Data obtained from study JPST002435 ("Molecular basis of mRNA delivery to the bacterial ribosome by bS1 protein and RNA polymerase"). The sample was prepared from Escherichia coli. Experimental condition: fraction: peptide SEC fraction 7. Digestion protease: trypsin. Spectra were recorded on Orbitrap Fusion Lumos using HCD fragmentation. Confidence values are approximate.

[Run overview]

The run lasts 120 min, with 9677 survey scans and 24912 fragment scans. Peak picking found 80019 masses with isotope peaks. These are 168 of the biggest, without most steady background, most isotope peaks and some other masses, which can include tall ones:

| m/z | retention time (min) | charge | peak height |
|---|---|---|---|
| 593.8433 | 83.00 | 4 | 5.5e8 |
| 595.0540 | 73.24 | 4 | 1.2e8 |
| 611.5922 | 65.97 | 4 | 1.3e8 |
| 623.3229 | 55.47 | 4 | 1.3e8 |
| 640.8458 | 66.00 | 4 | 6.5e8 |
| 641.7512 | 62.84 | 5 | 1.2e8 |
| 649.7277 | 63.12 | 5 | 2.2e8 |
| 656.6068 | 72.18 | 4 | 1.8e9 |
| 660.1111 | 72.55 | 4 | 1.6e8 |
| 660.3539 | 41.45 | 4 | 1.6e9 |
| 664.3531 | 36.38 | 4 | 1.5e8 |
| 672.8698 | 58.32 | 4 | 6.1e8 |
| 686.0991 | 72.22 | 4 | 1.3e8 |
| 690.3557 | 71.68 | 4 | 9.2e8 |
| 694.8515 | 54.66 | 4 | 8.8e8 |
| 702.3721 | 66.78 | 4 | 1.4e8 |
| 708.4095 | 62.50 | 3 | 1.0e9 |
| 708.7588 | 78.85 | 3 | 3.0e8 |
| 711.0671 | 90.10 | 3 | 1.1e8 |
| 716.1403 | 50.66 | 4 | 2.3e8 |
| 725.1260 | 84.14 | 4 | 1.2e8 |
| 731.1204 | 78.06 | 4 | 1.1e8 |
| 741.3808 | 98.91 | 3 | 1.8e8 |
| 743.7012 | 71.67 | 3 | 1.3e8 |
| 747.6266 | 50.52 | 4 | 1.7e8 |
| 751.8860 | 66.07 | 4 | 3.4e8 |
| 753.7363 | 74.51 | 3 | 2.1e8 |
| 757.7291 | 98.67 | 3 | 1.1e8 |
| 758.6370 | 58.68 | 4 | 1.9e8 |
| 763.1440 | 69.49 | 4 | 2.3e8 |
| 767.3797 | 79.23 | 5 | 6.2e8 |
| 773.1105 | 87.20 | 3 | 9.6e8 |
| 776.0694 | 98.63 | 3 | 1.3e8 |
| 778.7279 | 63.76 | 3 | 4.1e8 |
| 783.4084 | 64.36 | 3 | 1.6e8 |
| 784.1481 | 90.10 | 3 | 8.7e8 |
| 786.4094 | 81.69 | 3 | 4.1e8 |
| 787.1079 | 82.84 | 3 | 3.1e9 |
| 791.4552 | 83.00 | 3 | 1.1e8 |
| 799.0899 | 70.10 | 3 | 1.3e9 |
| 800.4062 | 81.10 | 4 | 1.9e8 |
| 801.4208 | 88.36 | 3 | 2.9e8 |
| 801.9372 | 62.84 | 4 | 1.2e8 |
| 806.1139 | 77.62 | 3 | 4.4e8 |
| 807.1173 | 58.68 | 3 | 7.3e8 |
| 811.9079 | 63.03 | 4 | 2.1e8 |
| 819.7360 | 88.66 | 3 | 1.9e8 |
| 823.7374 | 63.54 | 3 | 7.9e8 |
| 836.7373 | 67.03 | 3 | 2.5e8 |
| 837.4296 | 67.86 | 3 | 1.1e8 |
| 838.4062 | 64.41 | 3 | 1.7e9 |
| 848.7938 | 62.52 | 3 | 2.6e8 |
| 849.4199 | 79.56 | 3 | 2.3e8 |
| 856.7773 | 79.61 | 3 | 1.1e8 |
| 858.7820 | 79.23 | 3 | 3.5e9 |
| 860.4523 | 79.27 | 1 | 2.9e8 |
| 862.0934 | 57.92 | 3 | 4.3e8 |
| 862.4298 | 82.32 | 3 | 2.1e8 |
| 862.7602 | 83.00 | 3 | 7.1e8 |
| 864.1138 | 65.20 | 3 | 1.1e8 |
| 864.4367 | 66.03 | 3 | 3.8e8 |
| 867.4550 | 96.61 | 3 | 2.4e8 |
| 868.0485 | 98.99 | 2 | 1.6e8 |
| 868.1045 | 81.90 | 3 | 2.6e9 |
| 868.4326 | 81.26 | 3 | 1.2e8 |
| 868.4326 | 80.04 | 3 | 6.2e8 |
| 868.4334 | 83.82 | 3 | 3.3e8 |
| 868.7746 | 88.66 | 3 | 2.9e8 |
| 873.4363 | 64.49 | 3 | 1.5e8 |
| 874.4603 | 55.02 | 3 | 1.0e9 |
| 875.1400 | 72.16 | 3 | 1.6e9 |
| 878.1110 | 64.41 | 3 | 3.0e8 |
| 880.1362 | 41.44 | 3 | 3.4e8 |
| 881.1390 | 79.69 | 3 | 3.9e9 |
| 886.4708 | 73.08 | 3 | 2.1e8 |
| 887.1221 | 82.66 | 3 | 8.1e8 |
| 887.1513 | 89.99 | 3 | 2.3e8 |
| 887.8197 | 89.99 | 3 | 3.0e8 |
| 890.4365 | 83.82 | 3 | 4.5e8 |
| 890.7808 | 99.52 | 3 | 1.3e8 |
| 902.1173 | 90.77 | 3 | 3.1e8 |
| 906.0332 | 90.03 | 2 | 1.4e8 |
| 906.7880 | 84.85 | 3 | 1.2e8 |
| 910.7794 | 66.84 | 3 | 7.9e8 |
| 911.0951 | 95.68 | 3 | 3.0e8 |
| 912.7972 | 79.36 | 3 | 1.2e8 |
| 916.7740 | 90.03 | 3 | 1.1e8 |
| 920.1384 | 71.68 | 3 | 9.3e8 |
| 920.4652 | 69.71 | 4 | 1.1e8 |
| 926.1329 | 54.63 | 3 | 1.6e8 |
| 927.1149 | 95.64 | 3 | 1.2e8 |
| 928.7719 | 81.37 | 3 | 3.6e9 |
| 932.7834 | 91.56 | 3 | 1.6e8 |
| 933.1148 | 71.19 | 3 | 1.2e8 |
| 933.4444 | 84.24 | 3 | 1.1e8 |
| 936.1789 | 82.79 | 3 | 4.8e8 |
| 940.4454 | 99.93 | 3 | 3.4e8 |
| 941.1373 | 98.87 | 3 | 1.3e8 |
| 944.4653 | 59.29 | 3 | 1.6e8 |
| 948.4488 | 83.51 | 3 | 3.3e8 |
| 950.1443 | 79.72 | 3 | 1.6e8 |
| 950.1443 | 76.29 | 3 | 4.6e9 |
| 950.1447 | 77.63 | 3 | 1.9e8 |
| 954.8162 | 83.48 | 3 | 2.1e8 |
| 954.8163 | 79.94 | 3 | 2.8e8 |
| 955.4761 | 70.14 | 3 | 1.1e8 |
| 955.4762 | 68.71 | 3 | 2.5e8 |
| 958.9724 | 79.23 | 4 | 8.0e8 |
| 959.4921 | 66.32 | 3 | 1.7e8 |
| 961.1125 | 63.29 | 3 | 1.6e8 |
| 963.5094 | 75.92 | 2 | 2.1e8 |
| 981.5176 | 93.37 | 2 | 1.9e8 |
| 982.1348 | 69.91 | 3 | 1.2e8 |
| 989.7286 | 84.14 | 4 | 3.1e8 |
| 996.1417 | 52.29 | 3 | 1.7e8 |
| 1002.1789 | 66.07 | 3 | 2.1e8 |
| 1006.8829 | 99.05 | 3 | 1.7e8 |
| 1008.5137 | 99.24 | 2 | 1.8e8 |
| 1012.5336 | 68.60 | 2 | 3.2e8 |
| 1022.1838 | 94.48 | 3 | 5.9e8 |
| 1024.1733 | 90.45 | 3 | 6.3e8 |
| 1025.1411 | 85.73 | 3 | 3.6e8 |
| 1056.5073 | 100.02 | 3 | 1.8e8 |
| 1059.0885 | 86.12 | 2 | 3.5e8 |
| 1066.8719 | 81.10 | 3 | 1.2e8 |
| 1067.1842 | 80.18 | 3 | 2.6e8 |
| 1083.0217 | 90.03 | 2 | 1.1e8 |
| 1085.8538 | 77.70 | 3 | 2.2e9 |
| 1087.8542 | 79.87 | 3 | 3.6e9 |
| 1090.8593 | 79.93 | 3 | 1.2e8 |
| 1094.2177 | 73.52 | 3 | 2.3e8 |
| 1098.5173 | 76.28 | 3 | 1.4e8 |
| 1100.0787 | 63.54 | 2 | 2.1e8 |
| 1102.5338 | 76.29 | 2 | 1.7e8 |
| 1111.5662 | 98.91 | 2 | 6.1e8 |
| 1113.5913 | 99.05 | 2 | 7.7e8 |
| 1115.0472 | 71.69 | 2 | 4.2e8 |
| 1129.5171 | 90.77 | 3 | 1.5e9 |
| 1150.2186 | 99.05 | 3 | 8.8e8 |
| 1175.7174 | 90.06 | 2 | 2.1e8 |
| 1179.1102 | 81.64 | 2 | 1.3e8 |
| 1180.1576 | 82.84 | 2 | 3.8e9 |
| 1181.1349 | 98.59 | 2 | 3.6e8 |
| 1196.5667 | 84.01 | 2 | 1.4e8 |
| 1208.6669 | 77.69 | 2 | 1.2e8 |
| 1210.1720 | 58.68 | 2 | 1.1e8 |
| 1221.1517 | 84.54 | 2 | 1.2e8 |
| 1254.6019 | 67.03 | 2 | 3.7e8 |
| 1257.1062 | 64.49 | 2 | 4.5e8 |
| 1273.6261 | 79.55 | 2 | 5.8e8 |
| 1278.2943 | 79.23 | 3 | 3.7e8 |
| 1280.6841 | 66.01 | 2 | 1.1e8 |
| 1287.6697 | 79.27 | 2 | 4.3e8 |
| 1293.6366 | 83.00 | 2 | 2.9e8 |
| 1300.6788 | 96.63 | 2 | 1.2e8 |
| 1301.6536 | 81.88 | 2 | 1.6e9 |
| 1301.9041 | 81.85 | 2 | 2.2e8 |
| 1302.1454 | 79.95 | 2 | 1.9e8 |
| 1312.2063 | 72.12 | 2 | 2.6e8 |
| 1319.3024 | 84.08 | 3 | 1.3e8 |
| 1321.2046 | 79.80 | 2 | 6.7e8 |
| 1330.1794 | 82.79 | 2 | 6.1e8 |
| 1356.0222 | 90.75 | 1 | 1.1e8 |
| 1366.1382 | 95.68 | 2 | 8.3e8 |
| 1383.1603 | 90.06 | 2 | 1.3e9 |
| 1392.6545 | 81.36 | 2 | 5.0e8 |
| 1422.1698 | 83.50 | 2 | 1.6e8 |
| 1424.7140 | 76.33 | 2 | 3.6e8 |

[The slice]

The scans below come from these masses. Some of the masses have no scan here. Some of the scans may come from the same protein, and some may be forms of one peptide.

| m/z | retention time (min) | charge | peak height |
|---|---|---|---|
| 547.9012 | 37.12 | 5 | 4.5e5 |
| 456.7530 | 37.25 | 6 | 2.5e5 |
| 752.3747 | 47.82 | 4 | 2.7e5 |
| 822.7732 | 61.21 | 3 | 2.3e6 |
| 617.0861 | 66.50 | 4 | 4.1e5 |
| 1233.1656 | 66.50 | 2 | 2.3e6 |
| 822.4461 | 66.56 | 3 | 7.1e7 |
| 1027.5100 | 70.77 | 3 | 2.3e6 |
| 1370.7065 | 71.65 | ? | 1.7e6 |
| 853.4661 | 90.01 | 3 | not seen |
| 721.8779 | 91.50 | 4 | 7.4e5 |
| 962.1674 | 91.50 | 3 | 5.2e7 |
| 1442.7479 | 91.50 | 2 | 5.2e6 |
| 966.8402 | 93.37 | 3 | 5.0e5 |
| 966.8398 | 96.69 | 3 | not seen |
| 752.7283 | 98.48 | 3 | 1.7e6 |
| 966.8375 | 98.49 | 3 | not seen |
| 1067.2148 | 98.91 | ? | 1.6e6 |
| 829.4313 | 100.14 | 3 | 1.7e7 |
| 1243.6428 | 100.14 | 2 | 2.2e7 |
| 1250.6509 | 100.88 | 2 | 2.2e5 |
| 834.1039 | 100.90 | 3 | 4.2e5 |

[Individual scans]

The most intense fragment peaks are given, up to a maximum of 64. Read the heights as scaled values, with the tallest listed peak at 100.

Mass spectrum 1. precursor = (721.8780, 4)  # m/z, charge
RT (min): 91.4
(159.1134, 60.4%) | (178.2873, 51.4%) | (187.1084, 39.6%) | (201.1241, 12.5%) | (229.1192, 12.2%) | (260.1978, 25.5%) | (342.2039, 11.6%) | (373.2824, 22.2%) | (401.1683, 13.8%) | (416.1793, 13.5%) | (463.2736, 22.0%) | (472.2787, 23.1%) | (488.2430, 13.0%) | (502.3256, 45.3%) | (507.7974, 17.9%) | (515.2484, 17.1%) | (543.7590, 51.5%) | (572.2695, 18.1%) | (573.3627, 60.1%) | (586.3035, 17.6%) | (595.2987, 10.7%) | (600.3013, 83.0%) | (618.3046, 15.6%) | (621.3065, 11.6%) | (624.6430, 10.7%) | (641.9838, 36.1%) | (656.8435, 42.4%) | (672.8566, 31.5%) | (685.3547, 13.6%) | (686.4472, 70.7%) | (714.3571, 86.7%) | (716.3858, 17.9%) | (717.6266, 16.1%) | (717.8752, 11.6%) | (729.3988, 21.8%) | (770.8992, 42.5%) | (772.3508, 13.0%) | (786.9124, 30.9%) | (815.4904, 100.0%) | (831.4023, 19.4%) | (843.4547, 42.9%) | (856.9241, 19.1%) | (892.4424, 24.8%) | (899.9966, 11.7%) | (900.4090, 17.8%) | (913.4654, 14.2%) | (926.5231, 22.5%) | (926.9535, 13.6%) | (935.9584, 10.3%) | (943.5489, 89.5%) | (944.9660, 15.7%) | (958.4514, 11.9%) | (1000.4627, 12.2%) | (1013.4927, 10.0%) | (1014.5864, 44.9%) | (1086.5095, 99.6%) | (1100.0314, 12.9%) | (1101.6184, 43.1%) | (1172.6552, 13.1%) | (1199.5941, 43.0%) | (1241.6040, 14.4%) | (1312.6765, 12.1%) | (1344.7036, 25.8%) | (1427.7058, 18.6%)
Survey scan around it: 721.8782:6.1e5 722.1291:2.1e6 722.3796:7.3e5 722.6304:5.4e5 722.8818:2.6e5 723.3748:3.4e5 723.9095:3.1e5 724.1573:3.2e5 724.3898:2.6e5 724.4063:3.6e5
Fragment annotation:
- 260.1978: y2
- 373.2824: y3
- 502.3256: y4
- 573.3627: y5
- 686.4472: y6
- 815.4904: y7
- 943.5489: y8
- 472.2787: y8^2
- 1014.5864: y9
- 507.7974: y9^2
- 1101.6184: y10
- 1172.6552: y11
- 1344.7036: y13
- 672.8566: y13^2
- 729.3988: y14^2
- 786.9124: y15^2
- 843.4547: y16^2
- 899.9966: y17^2
- 187.1084: b2
- 416.1793: b4
- 515.2484: b5
- 958.4514: b9
- 1086.5095: b10
- 543.7590: b10^2
- 1199.5941: b11
- 600.3013: b11^2
- 1312.6765: b12
- 656.8435: b12^2
- 1427.7058: b13
- 714.3571: b13^2
- 770.8992: b14^2
- 856.9241: b16^2
- 892.4424: b17^2
- 935.9584: b18^2
- 1100.0314: b21^2
- 926.5231: y8-NH3
- 463.2736: y8-H2O^2
- 926.9535: b18-H2O^2
- 159.1134: a2
- 717.6266: precursor-NH3^4
- 201.1241: internal LD-CO
- 229.1192: internal LD
- 342.2039: internal ILD
- 401.1683: internal DIGD
- 717.8752: precursor-NH3^4 13C
Best candidate: SVNDVKADEQILDIGDASAQELAEILK [firm, 99%]
From: Phosphoglycerate kinase (pgk, Q8XD03)

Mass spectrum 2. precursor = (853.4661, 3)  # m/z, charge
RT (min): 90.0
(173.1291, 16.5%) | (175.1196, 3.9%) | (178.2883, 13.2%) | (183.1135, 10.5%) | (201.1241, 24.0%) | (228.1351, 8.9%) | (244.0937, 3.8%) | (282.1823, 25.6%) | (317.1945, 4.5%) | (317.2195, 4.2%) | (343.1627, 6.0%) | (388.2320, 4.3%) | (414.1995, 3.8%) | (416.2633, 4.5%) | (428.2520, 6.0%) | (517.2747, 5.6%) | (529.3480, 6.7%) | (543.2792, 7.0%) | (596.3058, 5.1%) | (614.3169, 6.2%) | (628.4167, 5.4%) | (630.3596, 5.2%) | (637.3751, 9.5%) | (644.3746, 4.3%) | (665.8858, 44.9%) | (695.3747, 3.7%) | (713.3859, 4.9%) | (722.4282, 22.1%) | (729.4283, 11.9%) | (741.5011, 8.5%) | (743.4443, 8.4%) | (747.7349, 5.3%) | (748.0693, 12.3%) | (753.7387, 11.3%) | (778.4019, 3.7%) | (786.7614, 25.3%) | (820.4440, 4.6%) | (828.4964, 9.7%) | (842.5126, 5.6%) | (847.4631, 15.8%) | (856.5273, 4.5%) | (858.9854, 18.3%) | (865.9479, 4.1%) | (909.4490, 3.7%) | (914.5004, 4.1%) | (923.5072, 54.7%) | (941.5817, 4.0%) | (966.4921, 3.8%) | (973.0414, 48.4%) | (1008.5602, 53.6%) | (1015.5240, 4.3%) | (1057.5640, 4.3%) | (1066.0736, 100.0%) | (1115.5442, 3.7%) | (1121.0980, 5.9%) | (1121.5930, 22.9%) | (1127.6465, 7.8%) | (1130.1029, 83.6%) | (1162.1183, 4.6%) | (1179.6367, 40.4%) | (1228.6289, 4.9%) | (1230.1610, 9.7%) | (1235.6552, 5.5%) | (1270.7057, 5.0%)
Fragment annotation:
- 175.1196: y1
- 388.2320: y3
- 517.2747: y4
- 630.3596: y5
- 729.4283: y6
- 828.4964: y7
- 941.5817: y8
- 1127.6465: y10
- 1270.7057: y11
- 847.4631: b7
- 865.9479: b16^2
Best candidate: LVKDYLDGVDVAE(me)GELVVLENVR [speculative, 35%]; or something else [fair, 65%]
From: Phosphoglycerate kinase (pgk, Q8XD03), if the peptide is right

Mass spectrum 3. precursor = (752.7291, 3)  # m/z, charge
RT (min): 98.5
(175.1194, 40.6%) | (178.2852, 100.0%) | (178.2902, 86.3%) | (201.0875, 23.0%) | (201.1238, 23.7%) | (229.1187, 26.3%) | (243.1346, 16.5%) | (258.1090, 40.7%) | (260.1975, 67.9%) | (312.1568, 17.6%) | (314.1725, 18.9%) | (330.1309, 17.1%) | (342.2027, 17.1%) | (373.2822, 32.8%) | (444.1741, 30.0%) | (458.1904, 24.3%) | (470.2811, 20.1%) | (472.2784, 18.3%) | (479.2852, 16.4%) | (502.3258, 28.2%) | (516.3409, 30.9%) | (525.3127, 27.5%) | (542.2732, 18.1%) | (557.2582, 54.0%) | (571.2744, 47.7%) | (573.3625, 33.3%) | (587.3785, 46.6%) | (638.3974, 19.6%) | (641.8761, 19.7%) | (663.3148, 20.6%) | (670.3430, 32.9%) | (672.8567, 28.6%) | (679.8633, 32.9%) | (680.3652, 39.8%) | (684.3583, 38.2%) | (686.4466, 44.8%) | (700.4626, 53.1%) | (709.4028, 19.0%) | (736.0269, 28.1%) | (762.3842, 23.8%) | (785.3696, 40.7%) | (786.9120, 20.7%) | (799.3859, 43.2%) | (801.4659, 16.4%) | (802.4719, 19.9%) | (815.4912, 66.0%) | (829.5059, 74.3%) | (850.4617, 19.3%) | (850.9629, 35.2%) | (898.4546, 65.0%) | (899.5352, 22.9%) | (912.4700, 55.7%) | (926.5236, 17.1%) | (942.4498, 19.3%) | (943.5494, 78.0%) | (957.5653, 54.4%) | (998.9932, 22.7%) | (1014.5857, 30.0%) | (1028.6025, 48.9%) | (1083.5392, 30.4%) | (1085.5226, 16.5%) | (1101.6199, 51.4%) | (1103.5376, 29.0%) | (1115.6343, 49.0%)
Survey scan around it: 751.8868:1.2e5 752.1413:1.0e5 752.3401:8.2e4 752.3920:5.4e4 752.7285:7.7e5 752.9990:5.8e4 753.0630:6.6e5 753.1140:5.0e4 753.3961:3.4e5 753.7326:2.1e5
Fragment annotation: none
Best candidate: unknown

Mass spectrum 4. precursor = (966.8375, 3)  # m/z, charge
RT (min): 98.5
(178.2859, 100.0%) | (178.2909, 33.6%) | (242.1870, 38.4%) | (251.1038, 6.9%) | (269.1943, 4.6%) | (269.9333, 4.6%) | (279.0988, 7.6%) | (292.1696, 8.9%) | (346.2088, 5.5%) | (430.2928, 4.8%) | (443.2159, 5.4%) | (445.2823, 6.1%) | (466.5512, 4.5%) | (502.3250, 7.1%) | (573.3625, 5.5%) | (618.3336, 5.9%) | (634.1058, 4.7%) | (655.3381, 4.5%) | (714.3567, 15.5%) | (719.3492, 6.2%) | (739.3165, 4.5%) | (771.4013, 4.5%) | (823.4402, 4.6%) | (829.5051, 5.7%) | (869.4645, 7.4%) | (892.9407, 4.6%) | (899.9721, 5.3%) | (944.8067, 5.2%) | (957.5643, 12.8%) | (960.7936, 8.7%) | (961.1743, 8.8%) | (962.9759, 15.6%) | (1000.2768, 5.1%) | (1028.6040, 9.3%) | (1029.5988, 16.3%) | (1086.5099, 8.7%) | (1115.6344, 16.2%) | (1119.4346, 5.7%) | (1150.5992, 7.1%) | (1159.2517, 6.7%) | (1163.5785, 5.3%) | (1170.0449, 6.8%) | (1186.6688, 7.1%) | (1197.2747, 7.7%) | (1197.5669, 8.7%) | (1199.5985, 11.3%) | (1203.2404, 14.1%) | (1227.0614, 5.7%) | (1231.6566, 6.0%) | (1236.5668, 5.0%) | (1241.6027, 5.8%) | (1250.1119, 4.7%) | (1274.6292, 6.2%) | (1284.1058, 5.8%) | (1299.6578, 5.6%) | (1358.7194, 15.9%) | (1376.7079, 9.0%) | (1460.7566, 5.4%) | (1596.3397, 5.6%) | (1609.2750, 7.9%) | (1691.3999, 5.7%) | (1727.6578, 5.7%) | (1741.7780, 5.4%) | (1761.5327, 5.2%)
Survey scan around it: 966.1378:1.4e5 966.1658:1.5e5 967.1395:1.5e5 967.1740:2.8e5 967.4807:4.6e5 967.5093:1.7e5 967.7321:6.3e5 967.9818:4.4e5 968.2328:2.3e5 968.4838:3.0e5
Compared with scan 1, the neutral mass is about 14.01 Da heavier. Recurring here: scan 1's b10, b11, b13^2, y4 and y5. Shifted by that mass: that scan's y7 to 829.5051, y8 to 957.5643, y9 to 1028.6040, y10 to 1115.6344, y11 to 1186.6688.
Fragment annotation:
- 502.3250: y4
- 573.3625: y5
- 829.5051: y7
- 957.5643: y8
- 1028.6040: y9
- 1115.6344: y10
- 1186.6688: y11
- 1358.7194: y13
- 1086.5099: b10
- 1199.5985: b11
- 714.3567: b13^2
- 1163.5785: b22^2
- 1376.7079: b26^2
- 242.1870: y2-H2O
Best candidate: SVNDVKADEQILDIGDASAQE(me)LAEILK [good, 85%]; or something else [speculative, 15%]
From: Phosphoglycerate kinase (pgk, Q8XD03)

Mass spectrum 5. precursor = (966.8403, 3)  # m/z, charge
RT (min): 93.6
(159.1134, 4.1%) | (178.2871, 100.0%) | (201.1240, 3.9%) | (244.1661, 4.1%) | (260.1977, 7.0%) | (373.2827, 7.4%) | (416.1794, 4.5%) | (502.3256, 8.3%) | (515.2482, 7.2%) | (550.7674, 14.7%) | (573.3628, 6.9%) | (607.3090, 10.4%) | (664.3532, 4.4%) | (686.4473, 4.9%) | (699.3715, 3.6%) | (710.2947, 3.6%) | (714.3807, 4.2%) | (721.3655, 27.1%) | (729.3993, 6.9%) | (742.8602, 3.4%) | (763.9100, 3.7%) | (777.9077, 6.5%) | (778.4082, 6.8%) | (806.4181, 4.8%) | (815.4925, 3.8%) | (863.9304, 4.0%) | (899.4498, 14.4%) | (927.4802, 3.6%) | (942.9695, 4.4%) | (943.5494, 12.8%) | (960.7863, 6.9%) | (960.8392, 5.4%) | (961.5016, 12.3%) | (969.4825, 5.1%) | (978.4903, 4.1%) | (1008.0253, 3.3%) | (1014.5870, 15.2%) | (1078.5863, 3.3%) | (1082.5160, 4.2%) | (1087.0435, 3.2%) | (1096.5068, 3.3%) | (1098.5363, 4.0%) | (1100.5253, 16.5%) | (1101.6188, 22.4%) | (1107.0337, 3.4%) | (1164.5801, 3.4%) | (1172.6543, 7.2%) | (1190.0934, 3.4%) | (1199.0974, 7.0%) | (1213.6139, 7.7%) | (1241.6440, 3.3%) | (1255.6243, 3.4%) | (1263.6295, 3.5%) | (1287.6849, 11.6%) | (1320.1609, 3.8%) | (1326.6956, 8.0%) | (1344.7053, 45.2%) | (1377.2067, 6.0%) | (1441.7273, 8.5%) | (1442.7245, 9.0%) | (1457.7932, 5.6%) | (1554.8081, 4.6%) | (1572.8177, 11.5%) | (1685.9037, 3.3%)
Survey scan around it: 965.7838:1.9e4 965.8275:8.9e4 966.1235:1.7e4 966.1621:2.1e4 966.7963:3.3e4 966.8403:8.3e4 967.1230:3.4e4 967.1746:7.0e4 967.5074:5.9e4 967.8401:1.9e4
Fragment annotation: none
Best candidate: not identified

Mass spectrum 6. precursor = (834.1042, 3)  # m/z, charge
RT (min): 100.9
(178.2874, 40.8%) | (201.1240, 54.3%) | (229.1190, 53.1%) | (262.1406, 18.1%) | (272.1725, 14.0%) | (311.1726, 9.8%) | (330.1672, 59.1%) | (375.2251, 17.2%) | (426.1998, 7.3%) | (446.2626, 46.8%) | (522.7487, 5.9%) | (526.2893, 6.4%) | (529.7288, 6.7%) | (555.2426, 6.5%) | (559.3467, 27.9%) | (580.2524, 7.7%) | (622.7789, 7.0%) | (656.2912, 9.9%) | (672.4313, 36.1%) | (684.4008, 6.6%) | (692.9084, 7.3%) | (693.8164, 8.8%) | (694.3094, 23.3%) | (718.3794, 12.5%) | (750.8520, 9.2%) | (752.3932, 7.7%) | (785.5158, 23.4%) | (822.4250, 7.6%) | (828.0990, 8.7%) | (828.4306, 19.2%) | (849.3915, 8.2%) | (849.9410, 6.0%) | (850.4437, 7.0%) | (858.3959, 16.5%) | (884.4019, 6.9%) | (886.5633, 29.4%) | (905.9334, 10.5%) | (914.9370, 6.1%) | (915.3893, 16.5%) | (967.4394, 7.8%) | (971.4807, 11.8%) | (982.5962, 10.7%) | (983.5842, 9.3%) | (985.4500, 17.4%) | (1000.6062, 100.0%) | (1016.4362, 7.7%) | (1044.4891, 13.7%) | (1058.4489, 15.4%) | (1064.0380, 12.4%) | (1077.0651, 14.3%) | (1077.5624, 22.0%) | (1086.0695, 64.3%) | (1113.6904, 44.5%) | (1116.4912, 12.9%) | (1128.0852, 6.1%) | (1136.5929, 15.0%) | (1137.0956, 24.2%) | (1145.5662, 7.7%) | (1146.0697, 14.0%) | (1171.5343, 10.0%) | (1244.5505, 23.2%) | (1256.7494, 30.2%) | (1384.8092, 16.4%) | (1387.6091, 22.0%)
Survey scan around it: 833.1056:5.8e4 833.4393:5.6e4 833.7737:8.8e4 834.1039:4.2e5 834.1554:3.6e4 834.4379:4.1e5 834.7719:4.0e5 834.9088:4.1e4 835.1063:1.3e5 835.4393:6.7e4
Fragment annotation:
- 262.1406: y2
- 375.2251: y3
- 446.2626: y4
- 559.3467: y5
- 672.4313: y6
- 785.5158: y7
- 886.5633: y8
- 1000.6062: y9
- 1113.6904: y10
- 1256.7494: y11
- 1384.8092: y12
- 692.9084: y12^2
- 1086.0695: y19^2
- 1136.5929: y20^2
- 229.1190: b2
- 330.1672: b3
- 526.2893: b5
- 884.4019: b8
- 985.4500: b9
- 1116.4912: b10
- 1244.5505: b11
- 1387.6091: b12
- 982.5962: y9-H2O
- 983.5842: y9-NH3
- 684.4008: y12-NH3^2
- 1077.0651: y19-H2O^2
- 1077.5624: y19-NH3^2
- 1128.0852: y20-NH3^2
- 967.4394: b9-H2O
- 201.1240: a2
- 828.0990: precursor-H2O^3
- 828.4306: precursor-NH3^3
- 311.1726: internal PVN
- 426.1998: internal PVND
- 555.2426: internal PVNDE
- 656.2912: internal PVNDET
- 1137.0956: y20^2 13C
Best candidate: DITPVNDETMQE(me)INTLLIALDK [good, 90%]
From: Phage recombination protein Bet (ECs_1175, A0A0H3JHA6)

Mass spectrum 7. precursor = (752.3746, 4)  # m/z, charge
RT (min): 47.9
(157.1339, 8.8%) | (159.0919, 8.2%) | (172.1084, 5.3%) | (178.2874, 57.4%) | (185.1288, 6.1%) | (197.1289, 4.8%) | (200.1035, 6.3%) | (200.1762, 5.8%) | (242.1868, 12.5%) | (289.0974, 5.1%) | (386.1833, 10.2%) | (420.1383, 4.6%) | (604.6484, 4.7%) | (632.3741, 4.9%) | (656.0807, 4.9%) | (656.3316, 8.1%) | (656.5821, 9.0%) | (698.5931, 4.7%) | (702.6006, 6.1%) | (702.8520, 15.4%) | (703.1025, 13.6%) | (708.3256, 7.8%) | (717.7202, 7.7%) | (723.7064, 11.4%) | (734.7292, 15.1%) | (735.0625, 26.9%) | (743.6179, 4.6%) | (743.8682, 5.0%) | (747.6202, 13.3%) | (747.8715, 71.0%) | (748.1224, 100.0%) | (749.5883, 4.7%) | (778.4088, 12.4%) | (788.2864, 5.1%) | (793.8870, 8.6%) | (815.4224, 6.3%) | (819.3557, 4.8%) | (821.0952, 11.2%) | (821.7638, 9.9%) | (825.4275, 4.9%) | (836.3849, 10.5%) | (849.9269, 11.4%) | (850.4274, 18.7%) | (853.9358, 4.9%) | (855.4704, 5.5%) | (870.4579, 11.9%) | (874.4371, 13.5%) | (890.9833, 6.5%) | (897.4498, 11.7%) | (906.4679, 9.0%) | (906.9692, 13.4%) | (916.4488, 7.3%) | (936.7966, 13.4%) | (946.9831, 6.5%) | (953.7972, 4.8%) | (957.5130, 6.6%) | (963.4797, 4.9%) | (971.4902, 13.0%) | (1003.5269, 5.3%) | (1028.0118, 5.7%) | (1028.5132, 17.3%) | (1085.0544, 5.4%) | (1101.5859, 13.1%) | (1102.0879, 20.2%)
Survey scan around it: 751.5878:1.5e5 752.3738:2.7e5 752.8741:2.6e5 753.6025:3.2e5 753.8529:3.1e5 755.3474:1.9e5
Fragment annotation:
- 632.3741: y6
- 957.5130: y9
- 825.4275: y15^2
- 853.9358: y16^2
- 897.4498: y17^2
- 946.9831: y18^2
- 1003.5269: y19^2
- 1101.5859: y21^2
- 734.7292: y21^3
- 778.4088: y22^3
- 821.0952: y23^3
- 874.4371: y24^3
- 656.0807: y24^4
- 702.6006: y25^4
- 200.1035: b2
- 386.1833: b3
- 788.2864: b6-NH3
- 172.1084: a2
- 747.8715: precursor-H2O^4
- 748.1224: precursor-NH3^4
- 157.1339: internal AI-CO
- 185.1288: internal AI
- 197.1289: internal PV
- 289.0974: internal C(cam)Q
- 420.1383: internal C(cam)QM
- 159.0919: imm. W
- 656.3316: y24^4 13C
- 656.5821: y24^4 13C2
- 702.8520: y25^4 13C
- 703.1025: y25^4 13C2
- 735.0625: y21^3 13C
- 1102.0879: y21^2 13C
Best candidate: QAWC(cam)QMPVIVSGHENQAITHSITVGSR [good, 90%]
From: Replication restart protein PriB (priB, P67676)

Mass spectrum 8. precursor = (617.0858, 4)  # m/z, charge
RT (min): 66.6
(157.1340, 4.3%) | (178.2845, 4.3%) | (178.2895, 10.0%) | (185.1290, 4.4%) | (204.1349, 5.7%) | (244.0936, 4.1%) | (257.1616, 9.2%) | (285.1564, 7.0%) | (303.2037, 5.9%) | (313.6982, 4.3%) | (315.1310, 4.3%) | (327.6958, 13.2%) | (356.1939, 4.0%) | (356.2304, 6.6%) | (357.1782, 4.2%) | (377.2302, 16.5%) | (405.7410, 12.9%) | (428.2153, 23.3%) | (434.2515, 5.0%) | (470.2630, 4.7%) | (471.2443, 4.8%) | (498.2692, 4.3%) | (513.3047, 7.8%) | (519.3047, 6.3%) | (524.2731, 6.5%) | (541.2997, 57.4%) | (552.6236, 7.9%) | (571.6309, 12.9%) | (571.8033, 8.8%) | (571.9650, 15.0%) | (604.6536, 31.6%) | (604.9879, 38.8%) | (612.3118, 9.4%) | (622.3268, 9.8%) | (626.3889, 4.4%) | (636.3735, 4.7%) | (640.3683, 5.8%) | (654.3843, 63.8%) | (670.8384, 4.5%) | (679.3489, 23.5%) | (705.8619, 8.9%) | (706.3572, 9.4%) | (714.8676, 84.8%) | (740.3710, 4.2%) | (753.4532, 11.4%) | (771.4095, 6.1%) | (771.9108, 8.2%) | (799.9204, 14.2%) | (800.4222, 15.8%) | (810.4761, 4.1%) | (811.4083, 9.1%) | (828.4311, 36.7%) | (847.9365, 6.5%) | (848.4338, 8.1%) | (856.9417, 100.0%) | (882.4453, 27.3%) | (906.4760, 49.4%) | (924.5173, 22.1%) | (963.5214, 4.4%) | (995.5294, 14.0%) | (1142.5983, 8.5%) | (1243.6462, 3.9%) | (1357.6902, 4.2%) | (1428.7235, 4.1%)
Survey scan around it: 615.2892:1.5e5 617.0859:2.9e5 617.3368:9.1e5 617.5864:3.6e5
Fragment annotation:
- 204.1349: y2
- 303.2037: y3
- 612.3118: y6
- 740.3710: y7
- 811.4083: y8
- 882.4453: y9
- 995.5294: y10
- 498.2692: y10^2
- 1142.5983: y11
- 571.8033: y11^2
- 1243.6462: y12
- 622.3268: y12^2
- 1357.6902: y13
- 679.3489: y13^2
- 1428.7235: y14
- 714.8676: y14^2
- 771.4095: y15^2
- 799.9204: y16^2
- 828.4311: y17^2
- 552.6236: y17^3
- 856.9417: y18^2
- 571.6309: y18^3
- 906.4760: y19^2
- 604.6536: y19^3
- 185.1290: b2
- 428.2153: b4
- 541.2997: b5
- 654.3843: b6
- 753.4532: b7
- 810.4761: b8
- 924.5173: b10
- 670.8384: y13-NH3^2
- 705.8619: y14-H2O^2
- 706.3572: y14-NH3^2
- 847.9365: y18-H2O^2
- 848.4338: y18-NH3^2
- 524.2731: b5-NH3
- 636.3735: b6-H2O
- 157.1340: a2
- 513.3047: a5
- 626.3889: a6
- 244.0936: internal DQ
- 285.1564: internal GGGI
- 315.1310: internal ADQ
- 356.1939: internal GIAN
- 357.1782: internal DQL
- 470.2630: internal DQLI
- 571.9650: y18^3 13C
- 604.9879: y19^3 13C
- 771.9108: y15^2 13C
- 800.4222: y16^2 13C
Best candidate: IADQLIVGGGIANTFIAAQGHDVGK [firm, 99%]
From: Phosphoglycerate kinase (pgk, Q8XD03)

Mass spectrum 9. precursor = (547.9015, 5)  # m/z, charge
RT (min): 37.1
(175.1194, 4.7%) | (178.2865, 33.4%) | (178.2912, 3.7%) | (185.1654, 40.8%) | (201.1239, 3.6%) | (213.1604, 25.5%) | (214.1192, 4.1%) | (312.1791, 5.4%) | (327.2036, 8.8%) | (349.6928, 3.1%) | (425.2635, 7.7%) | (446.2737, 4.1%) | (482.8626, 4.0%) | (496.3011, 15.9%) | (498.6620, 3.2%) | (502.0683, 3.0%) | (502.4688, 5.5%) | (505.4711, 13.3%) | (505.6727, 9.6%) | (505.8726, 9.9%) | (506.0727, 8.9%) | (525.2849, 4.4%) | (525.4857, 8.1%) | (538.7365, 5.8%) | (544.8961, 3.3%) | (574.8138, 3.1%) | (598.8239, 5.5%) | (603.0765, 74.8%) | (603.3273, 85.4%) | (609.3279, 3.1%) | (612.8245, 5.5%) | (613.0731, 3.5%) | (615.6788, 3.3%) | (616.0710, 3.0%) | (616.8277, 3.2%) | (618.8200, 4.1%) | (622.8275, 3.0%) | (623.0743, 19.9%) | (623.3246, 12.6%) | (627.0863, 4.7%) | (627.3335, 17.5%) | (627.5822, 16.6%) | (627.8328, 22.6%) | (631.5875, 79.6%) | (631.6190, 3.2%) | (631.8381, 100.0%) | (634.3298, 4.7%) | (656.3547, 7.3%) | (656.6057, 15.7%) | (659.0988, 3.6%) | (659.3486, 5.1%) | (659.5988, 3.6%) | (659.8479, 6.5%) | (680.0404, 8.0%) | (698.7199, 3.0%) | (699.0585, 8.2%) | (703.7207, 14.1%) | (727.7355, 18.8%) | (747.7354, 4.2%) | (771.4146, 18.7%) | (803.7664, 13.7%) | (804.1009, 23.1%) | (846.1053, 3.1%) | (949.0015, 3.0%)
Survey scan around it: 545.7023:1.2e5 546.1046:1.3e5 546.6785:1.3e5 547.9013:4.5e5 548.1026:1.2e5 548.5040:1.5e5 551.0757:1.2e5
Fragment annotation:
- 175.1194: y1
- 312.1791: y2
- 425.2635: y3
- 496.3011: y4
- 349.6928: y6^2
- 698.7199: y18^3
- 727.7355: y19^3
- 771.4146: y20^3
- 803.7664: y21^3
- 505.4711: y22^5
- 525.2849: y23^5
- 213.1604: b2
- 327.2036: b3
- 680.0404: b18^3
- 703.7207: b19^3
- 185.1654: a2
- 505.6727: y22^5 13C
- 505.8726: y22^5 13C2
- 506.0727: y22^5 13C3
- 525.4857: y23^5 13C
- 804.1009: y21^3 13C
Best candidate: IVNPMSHLVRPDRPISPQAMAIHR [good, 90%]
From: Exodeoxyribonuclease 10 (exoX, P0AEK0)

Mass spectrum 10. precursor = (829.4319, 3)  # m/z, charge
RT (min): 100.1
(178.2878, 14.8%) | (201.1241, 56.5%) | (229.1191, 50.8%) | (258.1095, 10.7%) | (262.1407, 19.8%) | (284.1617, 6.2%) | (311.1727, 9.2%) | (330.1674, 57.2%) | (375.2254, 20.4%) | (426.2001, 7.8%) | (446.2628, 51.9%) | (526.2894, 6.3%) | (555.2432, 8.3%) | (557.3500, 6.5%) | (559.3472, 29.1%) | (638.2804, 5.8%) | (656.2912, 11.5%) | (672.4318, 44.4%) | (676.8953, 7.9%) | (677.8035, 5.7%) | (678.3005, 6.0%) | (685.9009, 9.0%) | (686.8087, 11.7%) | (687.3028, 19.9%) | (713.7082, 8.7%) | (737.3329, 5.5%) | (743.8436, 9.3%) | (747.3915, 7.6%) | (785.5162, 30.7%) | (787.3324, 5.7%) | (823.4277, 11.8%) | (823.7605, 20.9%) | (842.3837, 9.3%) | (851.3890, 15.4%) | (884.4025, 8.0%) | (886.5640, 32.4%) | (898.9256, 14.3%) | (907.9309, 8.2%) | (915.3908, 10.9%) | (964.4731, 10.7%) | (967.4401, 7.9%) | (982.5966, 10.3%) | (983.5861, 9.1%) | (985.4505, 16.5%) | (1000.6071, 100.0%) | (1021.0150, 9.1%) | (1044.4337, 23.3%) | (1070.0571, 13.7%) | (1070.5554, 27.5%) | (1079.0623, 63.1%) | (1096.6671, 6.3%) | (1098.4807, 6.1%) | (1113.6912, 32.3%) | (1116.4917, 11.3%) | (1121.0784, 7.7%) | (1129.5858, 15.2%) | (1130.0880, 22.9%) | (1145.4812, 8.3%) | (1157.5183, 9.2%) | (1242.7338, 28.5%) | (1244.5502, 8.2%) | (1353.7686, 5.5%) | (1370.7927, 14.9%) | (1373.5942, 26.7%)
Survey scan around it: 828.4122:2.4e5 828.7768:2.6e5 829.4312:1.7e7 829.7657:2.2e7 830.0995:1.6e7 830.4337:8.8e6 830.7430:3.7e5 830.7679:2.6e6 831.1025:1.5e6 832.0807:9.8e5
Compared with scan 6, this peptide measures about 14.02 Da lighter. Recurring here: that scan's y3, y4, y5, y6, y7, y8, y9 and y10. Moved by the same mass, divided by the ion's charge: that scan's b12 to 1373.5942, y11 to 1242.7338, y12 to 1370.7927, y12^2 to 685.9009, y19^2 to 1079.0623.
Fragment annotation:
- 262.1407: y2
- 375.2254: y3
- 446.2628: y4
- 559.3472: y5
- 672.4318: y6
- 785.5162: y7
- 886.5640: y8
- 1000.6071: y9
- 1113.6912: y10
- 557.3500: y10^2
- 1242.7338: y11
- 1370.7927: y12
- 685.9009: y12^2
- 1079.0623: y19^2
- 1129.5858: y20^2
- 229.1191: b2
- 330.1674: b3
- 526.2894: b5
- 884.4025: b8
- 985.4505: b9
- 1116.4917: b10
- 1244.5502: b11
- 1373.5942: b12
- 982.5966: y9-H2O
- 983.5861: y9-NH3
- 1096.6671: y10-NH3
- 1353.7686: y12-NH3
- 676.8953: y12-H2O^2
- 1070.0571: y19-H2O^2
- 1070.5554: y19-NH3^2
- 1121.0784: y20-NH3^2
- 967.4401: b9-H2O
- 1098.4807: b10-H2O
- 201.1241: a2
- 823.4277: precursor-H2O^3
- 823.7605: precursor-NH3^3
- 258.1095: internal QE
- 311.1727: internal PVN
- 426.2001: internal PVND
- 555.2432: internal PVNDE
- 656.2912: internal PVNDET
- 1130.0880: y20^2 13C
Best candidate: DITPVNDETMQEINTLLIALDK [firm, 99%]
From: Phage recombination protein Bet (ECs_1175, A0A0H3JHA6)

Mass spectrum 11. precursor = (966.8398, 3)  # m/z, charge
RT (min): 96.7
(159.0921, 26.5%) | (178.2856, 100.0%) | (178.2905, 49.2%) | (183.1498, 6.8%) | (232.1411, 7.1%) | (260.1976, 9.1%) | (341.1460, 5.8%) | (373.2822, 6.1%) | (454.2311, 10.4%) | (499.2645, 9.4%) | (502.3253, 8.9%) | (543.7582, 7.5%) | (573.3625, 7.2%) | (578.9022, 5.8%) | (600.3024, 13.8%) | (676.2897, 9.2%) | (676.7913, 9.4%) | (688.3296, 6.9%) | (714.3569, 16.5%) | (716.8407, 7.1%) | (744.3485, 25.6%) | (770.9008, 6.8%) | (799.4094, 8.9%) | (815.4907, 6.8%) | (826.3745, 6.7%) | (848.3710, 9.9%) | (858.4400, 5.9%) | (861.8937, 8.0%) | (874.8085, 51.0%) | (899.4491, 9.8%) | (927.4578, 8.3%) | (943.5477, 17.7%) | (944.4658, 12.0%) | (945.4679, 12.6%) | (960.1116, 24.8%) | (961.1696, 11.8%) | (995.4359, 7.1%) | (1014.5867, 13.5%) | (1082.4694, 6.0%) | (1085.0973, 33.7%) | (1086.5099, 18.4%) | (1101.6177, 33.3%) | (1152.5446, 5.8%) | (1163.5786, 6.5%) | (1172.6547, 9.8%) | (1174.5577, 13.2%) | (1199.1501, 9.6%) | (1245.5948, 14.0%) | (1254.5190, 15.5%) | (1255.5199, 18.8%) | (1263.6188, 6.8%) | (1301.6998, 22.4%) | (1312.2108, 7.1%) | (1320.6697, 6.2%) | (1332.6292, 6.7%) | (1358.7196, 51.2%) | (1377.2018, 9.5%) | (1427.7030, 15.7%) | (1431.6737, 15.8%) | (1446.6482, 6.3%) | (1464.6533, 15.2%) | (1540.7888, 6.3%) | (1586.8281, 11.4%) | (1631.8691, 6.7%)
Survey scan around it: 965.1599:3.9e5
Fragment annotation: none
Best candidate: no confident match

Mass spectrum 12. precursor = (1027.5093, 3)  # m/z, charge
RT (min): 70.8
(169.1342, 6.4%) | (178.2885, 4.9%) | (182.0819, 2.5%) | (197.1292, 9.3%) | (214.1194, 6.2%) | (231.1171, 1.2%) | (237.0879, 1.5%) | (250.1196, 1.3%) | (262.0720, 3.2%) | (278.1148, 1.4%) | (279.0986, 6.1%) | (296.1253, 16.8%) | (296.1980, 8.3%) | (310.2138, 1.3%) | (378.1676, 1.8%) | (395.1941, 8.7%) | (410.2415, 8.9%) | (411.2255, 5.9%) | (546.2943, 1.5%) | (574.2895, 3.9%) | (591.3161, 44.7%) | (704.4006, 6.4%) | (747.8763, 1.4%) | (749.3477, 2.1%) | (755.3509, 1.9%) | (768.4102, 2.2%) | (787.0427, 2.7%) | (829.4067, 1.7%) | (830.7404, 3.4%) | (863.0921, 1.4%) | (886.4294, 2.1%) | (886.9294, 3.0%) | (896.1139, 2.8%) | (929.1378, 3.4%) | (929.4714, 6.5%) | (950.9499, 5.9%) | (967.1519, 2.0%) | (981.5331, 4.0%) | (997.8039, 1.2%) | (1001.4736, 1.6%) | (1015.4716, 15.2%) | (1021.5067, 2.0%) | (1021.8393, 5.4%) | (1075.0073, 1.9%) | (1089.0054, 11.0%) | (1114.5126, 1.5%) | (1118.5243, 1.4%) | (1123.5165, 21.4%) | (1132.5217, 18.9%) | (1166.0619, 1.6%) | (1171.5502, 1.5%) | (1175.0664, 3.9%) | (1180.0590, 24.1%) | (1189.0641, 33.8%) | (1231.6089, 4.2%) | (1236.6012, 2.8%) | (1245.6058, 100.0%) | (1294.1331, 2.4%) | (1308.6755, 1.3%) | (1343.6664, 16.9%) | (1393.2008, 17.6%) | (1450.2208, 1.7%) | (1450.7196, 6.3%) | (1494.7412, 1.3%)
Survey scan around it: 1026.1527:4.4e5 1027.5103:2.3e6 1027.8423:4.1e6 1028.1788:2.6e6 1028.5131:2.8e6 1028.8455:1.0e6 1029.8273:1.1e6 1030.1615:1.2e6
Fragment annotation:
- 182.0819: y1
- 296.1253: y2
- 395.1941: y3
- 591.3161: y5
- 704.4006: y6
- 231.1171: b2
- 768.4102: b7
- 981.5331: b9
- 1308.6755: b12
- 1494.7412: b14
- 747.8763: b14^2
- 829.4067: b15^2
- 886.4294: b16^2
- 950.9499: b17^2
- 1015.4716: b18^2
- 1089.0054: b19^2
- 1132.5217: b20^2
- 1189.0641: b21^2
- 1245.6058: b22^2
- 1294.1331: b23^2
- 1343.6664: b24^2
- 1393.2008: b25^2
- 1450.2208: b26^2
- 278.1148: y2-H2O
- 279.0986: y2-NH3
- 378.1676: y3-NH3
- 574.2895: y5-NH3
- 1123.5165: b20-H2O^2
- 1180.0590: b21-H2O^2
- 1236.6012: b22-H2O^2
- 1021.5067: precursor-H2O^3
- 1021.8393: precursor-NH3^3
- 169.1342: internal PV-CO
- 197.1292: internal PV
- 214.1194: internal VN
- 296.1980: internal PVV
- 310.2138: internal LPV
- 410.2415: internal PVVN
- 886.9294: b16^2 13C
Best candidate: VMVTSHLGRPTEGEYNEEFSLLPVVNY [firm, 99%]
From: Phosphoglycerate kinase (pgk, Q8XD03)

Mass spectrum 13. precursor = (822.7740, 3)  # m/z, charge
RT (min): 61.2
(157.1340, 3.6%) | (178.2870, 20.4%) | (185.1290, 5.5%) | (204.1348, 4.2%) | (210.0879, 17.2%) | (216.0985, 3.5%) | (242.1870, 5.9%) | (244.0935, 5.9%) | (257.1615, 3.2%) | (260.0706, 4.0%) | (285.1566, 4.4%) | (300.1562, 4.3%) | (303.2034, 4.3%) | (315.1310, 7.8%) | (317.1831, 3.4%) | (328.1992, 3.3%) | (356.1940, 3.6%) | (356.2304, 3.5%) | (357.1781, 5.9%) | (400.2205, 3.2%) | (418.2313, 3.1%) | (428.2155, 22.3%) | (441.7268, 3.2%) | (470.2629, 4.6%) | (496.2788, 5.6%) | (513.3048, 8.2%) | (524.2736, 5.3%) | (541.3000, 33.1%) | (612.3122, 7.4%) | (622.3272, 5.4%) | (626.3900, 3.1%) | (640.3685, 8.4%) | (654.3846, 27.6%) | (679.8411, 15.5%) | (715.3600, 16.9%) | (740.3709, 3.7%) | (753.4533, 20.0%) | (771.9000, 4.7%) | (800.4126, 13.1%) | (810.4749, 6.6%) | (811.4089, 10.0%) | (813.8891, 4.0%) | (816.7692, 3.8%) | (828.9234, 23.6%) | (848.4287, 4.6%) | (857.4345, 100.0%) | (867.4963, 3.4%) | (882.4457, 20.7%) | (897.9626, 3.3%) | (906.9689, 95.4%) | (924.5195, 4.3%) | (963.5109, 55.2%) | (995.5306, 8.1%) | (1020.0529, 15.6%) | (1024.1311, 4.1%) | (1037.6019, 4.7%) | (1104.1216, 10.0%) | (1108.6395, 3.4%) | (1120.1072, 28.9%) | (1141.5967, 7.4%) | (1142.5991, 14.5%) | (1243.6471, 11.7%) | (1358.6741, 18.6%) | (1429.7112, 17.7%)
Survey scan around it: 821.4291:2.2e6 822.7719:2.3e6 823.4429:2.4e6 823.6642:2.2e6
Relative to scan 8, the neutral mass is about 0.99 Da heavier. Recurring here: scan 8's y6, y7, y8, y9, y10, y11, y12 and y12^2. Shifted by that mass, divided by the ion's charge: scan 8's y13 to 1358.6741, y13^2 to 679.8411, y14 to 1429.7112, y14^2 to 715.3600, y15^2 to 771.9000.
Fragment annotation:
- 204.1348: y2
- 303.2034: y3
- 418.2313: y4
- 612.3122: y6
- 740.3709: y7
- 811.4089: y8
- 882.4457: y9
- 441.7268: y9^2
- 995.5306: y10
- 1142.5991: y11
- 1243.6471: y12
- 622.3272: y12^2
- 1358.6741: y13
- 679.8411: y13^2
- 1429.7112: y14
- 715.3600: y14^2
- 771.9000: y15^2
- 800.4126: y16^2
- 828.9234: y17^2
- 857.4345: y18^2
- 906.9689: y19^2
- 963.5109: y20^2
- 1020.0529: y21^2
- 1141.5967: y23^2
- 185.1290: b2
- 300.1562: b3
- 428.2155: b4
- 541.3000: b5
- 654.3846: b6
- 753.4533: b7
- 810.4749: b8
- 867.4963: b9
- 924.5195: b10
- 1037.6019: b11
- 1108.6395: b12
- 400.2205: y4-H2O
- 848.4287: y18-H2O^2
- 897.9626: y19-H2O^2
- 524.2736: b5-NH3
- 157.1340: a2
- 513.3048: a5
- 626.3900: a6
- 816.7692: precursor-H2O^3
- 216.0985: internal DQ-CO
- 244.0935: internal DQ
- 285.1566: internal GGGI
- 315.1310: internal ADQ
- 357.1781: internal DQL
- 470.2629: internal DQLI
Best candidate: IADQLIVGGGIAN(deam)TFIAAQGHDVGK [firm, 99%]
From: Phosphoglycerate kinase (pgk, Q8XD03)

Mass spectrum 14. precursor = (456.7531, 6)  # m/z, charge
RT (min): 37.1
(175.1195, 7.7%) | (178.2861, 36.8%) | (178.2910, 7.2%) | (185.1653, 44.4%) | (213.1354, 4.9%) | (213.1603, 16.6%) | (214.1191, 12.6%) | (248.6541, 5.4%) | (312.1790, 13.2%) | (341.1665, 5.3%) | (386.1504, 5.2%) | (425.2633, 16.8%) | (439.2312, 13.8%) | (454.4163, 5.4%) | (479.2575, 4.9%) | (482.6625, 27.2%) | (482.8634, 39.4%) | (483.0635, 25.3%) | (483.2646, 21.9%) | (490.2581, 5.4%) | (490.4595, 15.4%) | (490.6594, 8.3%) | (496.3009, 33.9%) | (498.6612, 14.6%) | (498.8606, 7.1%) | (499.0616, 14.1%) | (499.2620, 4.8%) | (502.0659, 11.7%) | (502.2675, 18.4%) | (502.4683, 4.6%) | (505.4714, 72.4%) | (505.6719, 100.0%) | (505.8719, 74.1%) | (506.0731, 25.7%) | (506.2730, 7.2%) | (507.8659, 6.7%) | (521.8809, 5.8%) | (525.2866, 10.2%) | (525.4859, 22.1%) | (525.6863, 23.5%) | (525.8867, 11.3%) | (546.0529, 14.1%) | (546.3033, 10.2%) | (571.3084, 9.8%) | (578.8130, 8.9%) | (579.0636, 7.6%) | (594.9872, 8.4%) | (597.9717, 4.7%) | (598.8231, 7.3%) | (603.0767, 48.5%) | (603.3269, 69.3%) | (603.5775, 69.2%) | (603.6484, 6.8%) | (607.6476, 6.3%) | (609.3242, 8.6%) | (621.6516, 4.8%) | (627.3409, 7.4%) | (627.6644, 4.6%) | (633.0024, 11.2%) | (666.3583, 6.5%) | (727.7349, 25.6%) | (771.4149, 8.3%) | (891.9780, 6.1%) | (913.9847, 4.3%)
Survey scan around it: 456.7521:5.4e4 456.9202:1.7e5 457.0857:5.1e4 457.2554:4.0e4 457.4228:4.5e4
The same neutral mass as scan 9, at another charge and at about the same time. Recurring here: scan 9's b2, y1, y2, y3, y4, y19^3 and y20^3.
Fragment annotation:
- 175.1195: y1
- 312.1790: y2
- 425.2633: y3
- 213.1354: y3^2
- 496.3009: y4
- 248.6541: y4^2
- 627.3409: y5
- 727.7349: y19^3
- 771.4149: y20^3
- 213.1603: b2
- 185.1653: a2
Best candidate: IVNPMSHLVRPDRPISPQAMAIHR [good, 90%]
From: Exodeoxyribonuclease 10 (exoX, P0AEK0)

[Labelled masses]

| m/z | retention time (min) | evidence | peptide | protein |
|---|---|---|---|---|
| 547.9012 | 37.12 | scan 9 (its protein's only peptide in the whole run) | IVNPMSHLVRPDRPISPQAMAIHR | exoX (rests on one peptide) |
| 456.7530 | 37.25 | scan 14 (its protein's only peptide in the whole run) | IVNPMSHLVRPDRPISPQAMAIHR | exoX (rests on one peptide) |
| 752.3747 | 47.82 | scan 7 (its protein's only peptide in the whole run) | QAWC(cam)QMPVIVSGHENQAITHSITVGSR | priB (rests on one peptide) |
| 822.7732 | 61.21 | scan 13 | IADQLIVGGGIAN(deam)TFIAAQGHDVGK | pgk |
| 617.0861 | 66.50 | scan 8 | IADQLIVGGGIANTFIAAQGHDVGK | pgk |
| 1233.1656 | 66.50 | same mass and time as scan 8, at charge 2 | IADQLIVGGGIANTFIAAQGHDVGK | pgk |
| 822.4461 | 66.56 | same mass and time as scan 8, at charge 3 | IADQLIVGGGIANTFIAAQGHDVGK | pgk |
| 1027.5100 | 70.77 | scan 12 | VMVTSHLGRPTEGEYNEEFSLLPVVNY | pgk |
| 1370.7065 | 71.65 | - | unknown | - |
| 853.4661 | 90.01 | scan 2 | LVKDYLDGVDVAE(me)GELVVLENVR (only a guess) | pgk, if the peptide is right |
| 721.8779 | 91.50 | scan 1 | SVNDVKADEQILDIGDASAQELAEILK | pgk |
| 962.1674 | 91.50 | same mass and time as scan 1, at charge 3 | SVNDVKADEQILDIGDASAQELAEILK | pgk |
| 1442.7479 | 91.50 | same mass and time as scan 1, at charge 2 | SVNDVKADEQILDIGDASAQELAEILK | pgk |
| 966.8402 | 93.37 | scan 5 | unknown | - |
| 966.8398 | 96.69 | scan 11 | unknown | - |
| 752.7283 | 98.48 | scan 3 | unknown | - |
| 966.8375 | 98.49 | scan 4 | SVNDVKADEQILDIGDASAQE(me)LAEILK | pgk |
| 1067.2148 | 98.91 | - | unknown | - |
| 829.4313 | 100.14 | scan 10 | DITPVNDETMQEINTLLIALDK | Phage recombination protein Bet (A0A0H3JHA6) |
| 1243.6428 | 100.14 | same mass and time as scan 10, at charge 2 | DITPVNDETMQEINTLLIALDK | Phage recombination protein Bet (A0A0H3JHA6) |
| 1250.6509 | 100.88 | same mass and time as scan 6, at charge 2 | DITPVNDETMQE(me)INTLLIALDK | Phage recombination protein Bet (A0A0H3JHA6) |
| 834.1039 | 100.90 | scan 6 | DITPVNDETMQE(me)INTLLIALDK | Phage recombination protein Bet (A0A0H3JHA6) |

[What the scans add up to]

- Scans 1, 4, 8, 12 and 13: 3 peptides of Phosphoglycerate kinase (pgk, Q8XD03). These scans cover residues 54-80, 207-231 and 273-299 of its 387 residues. Scan 2 may belong here too.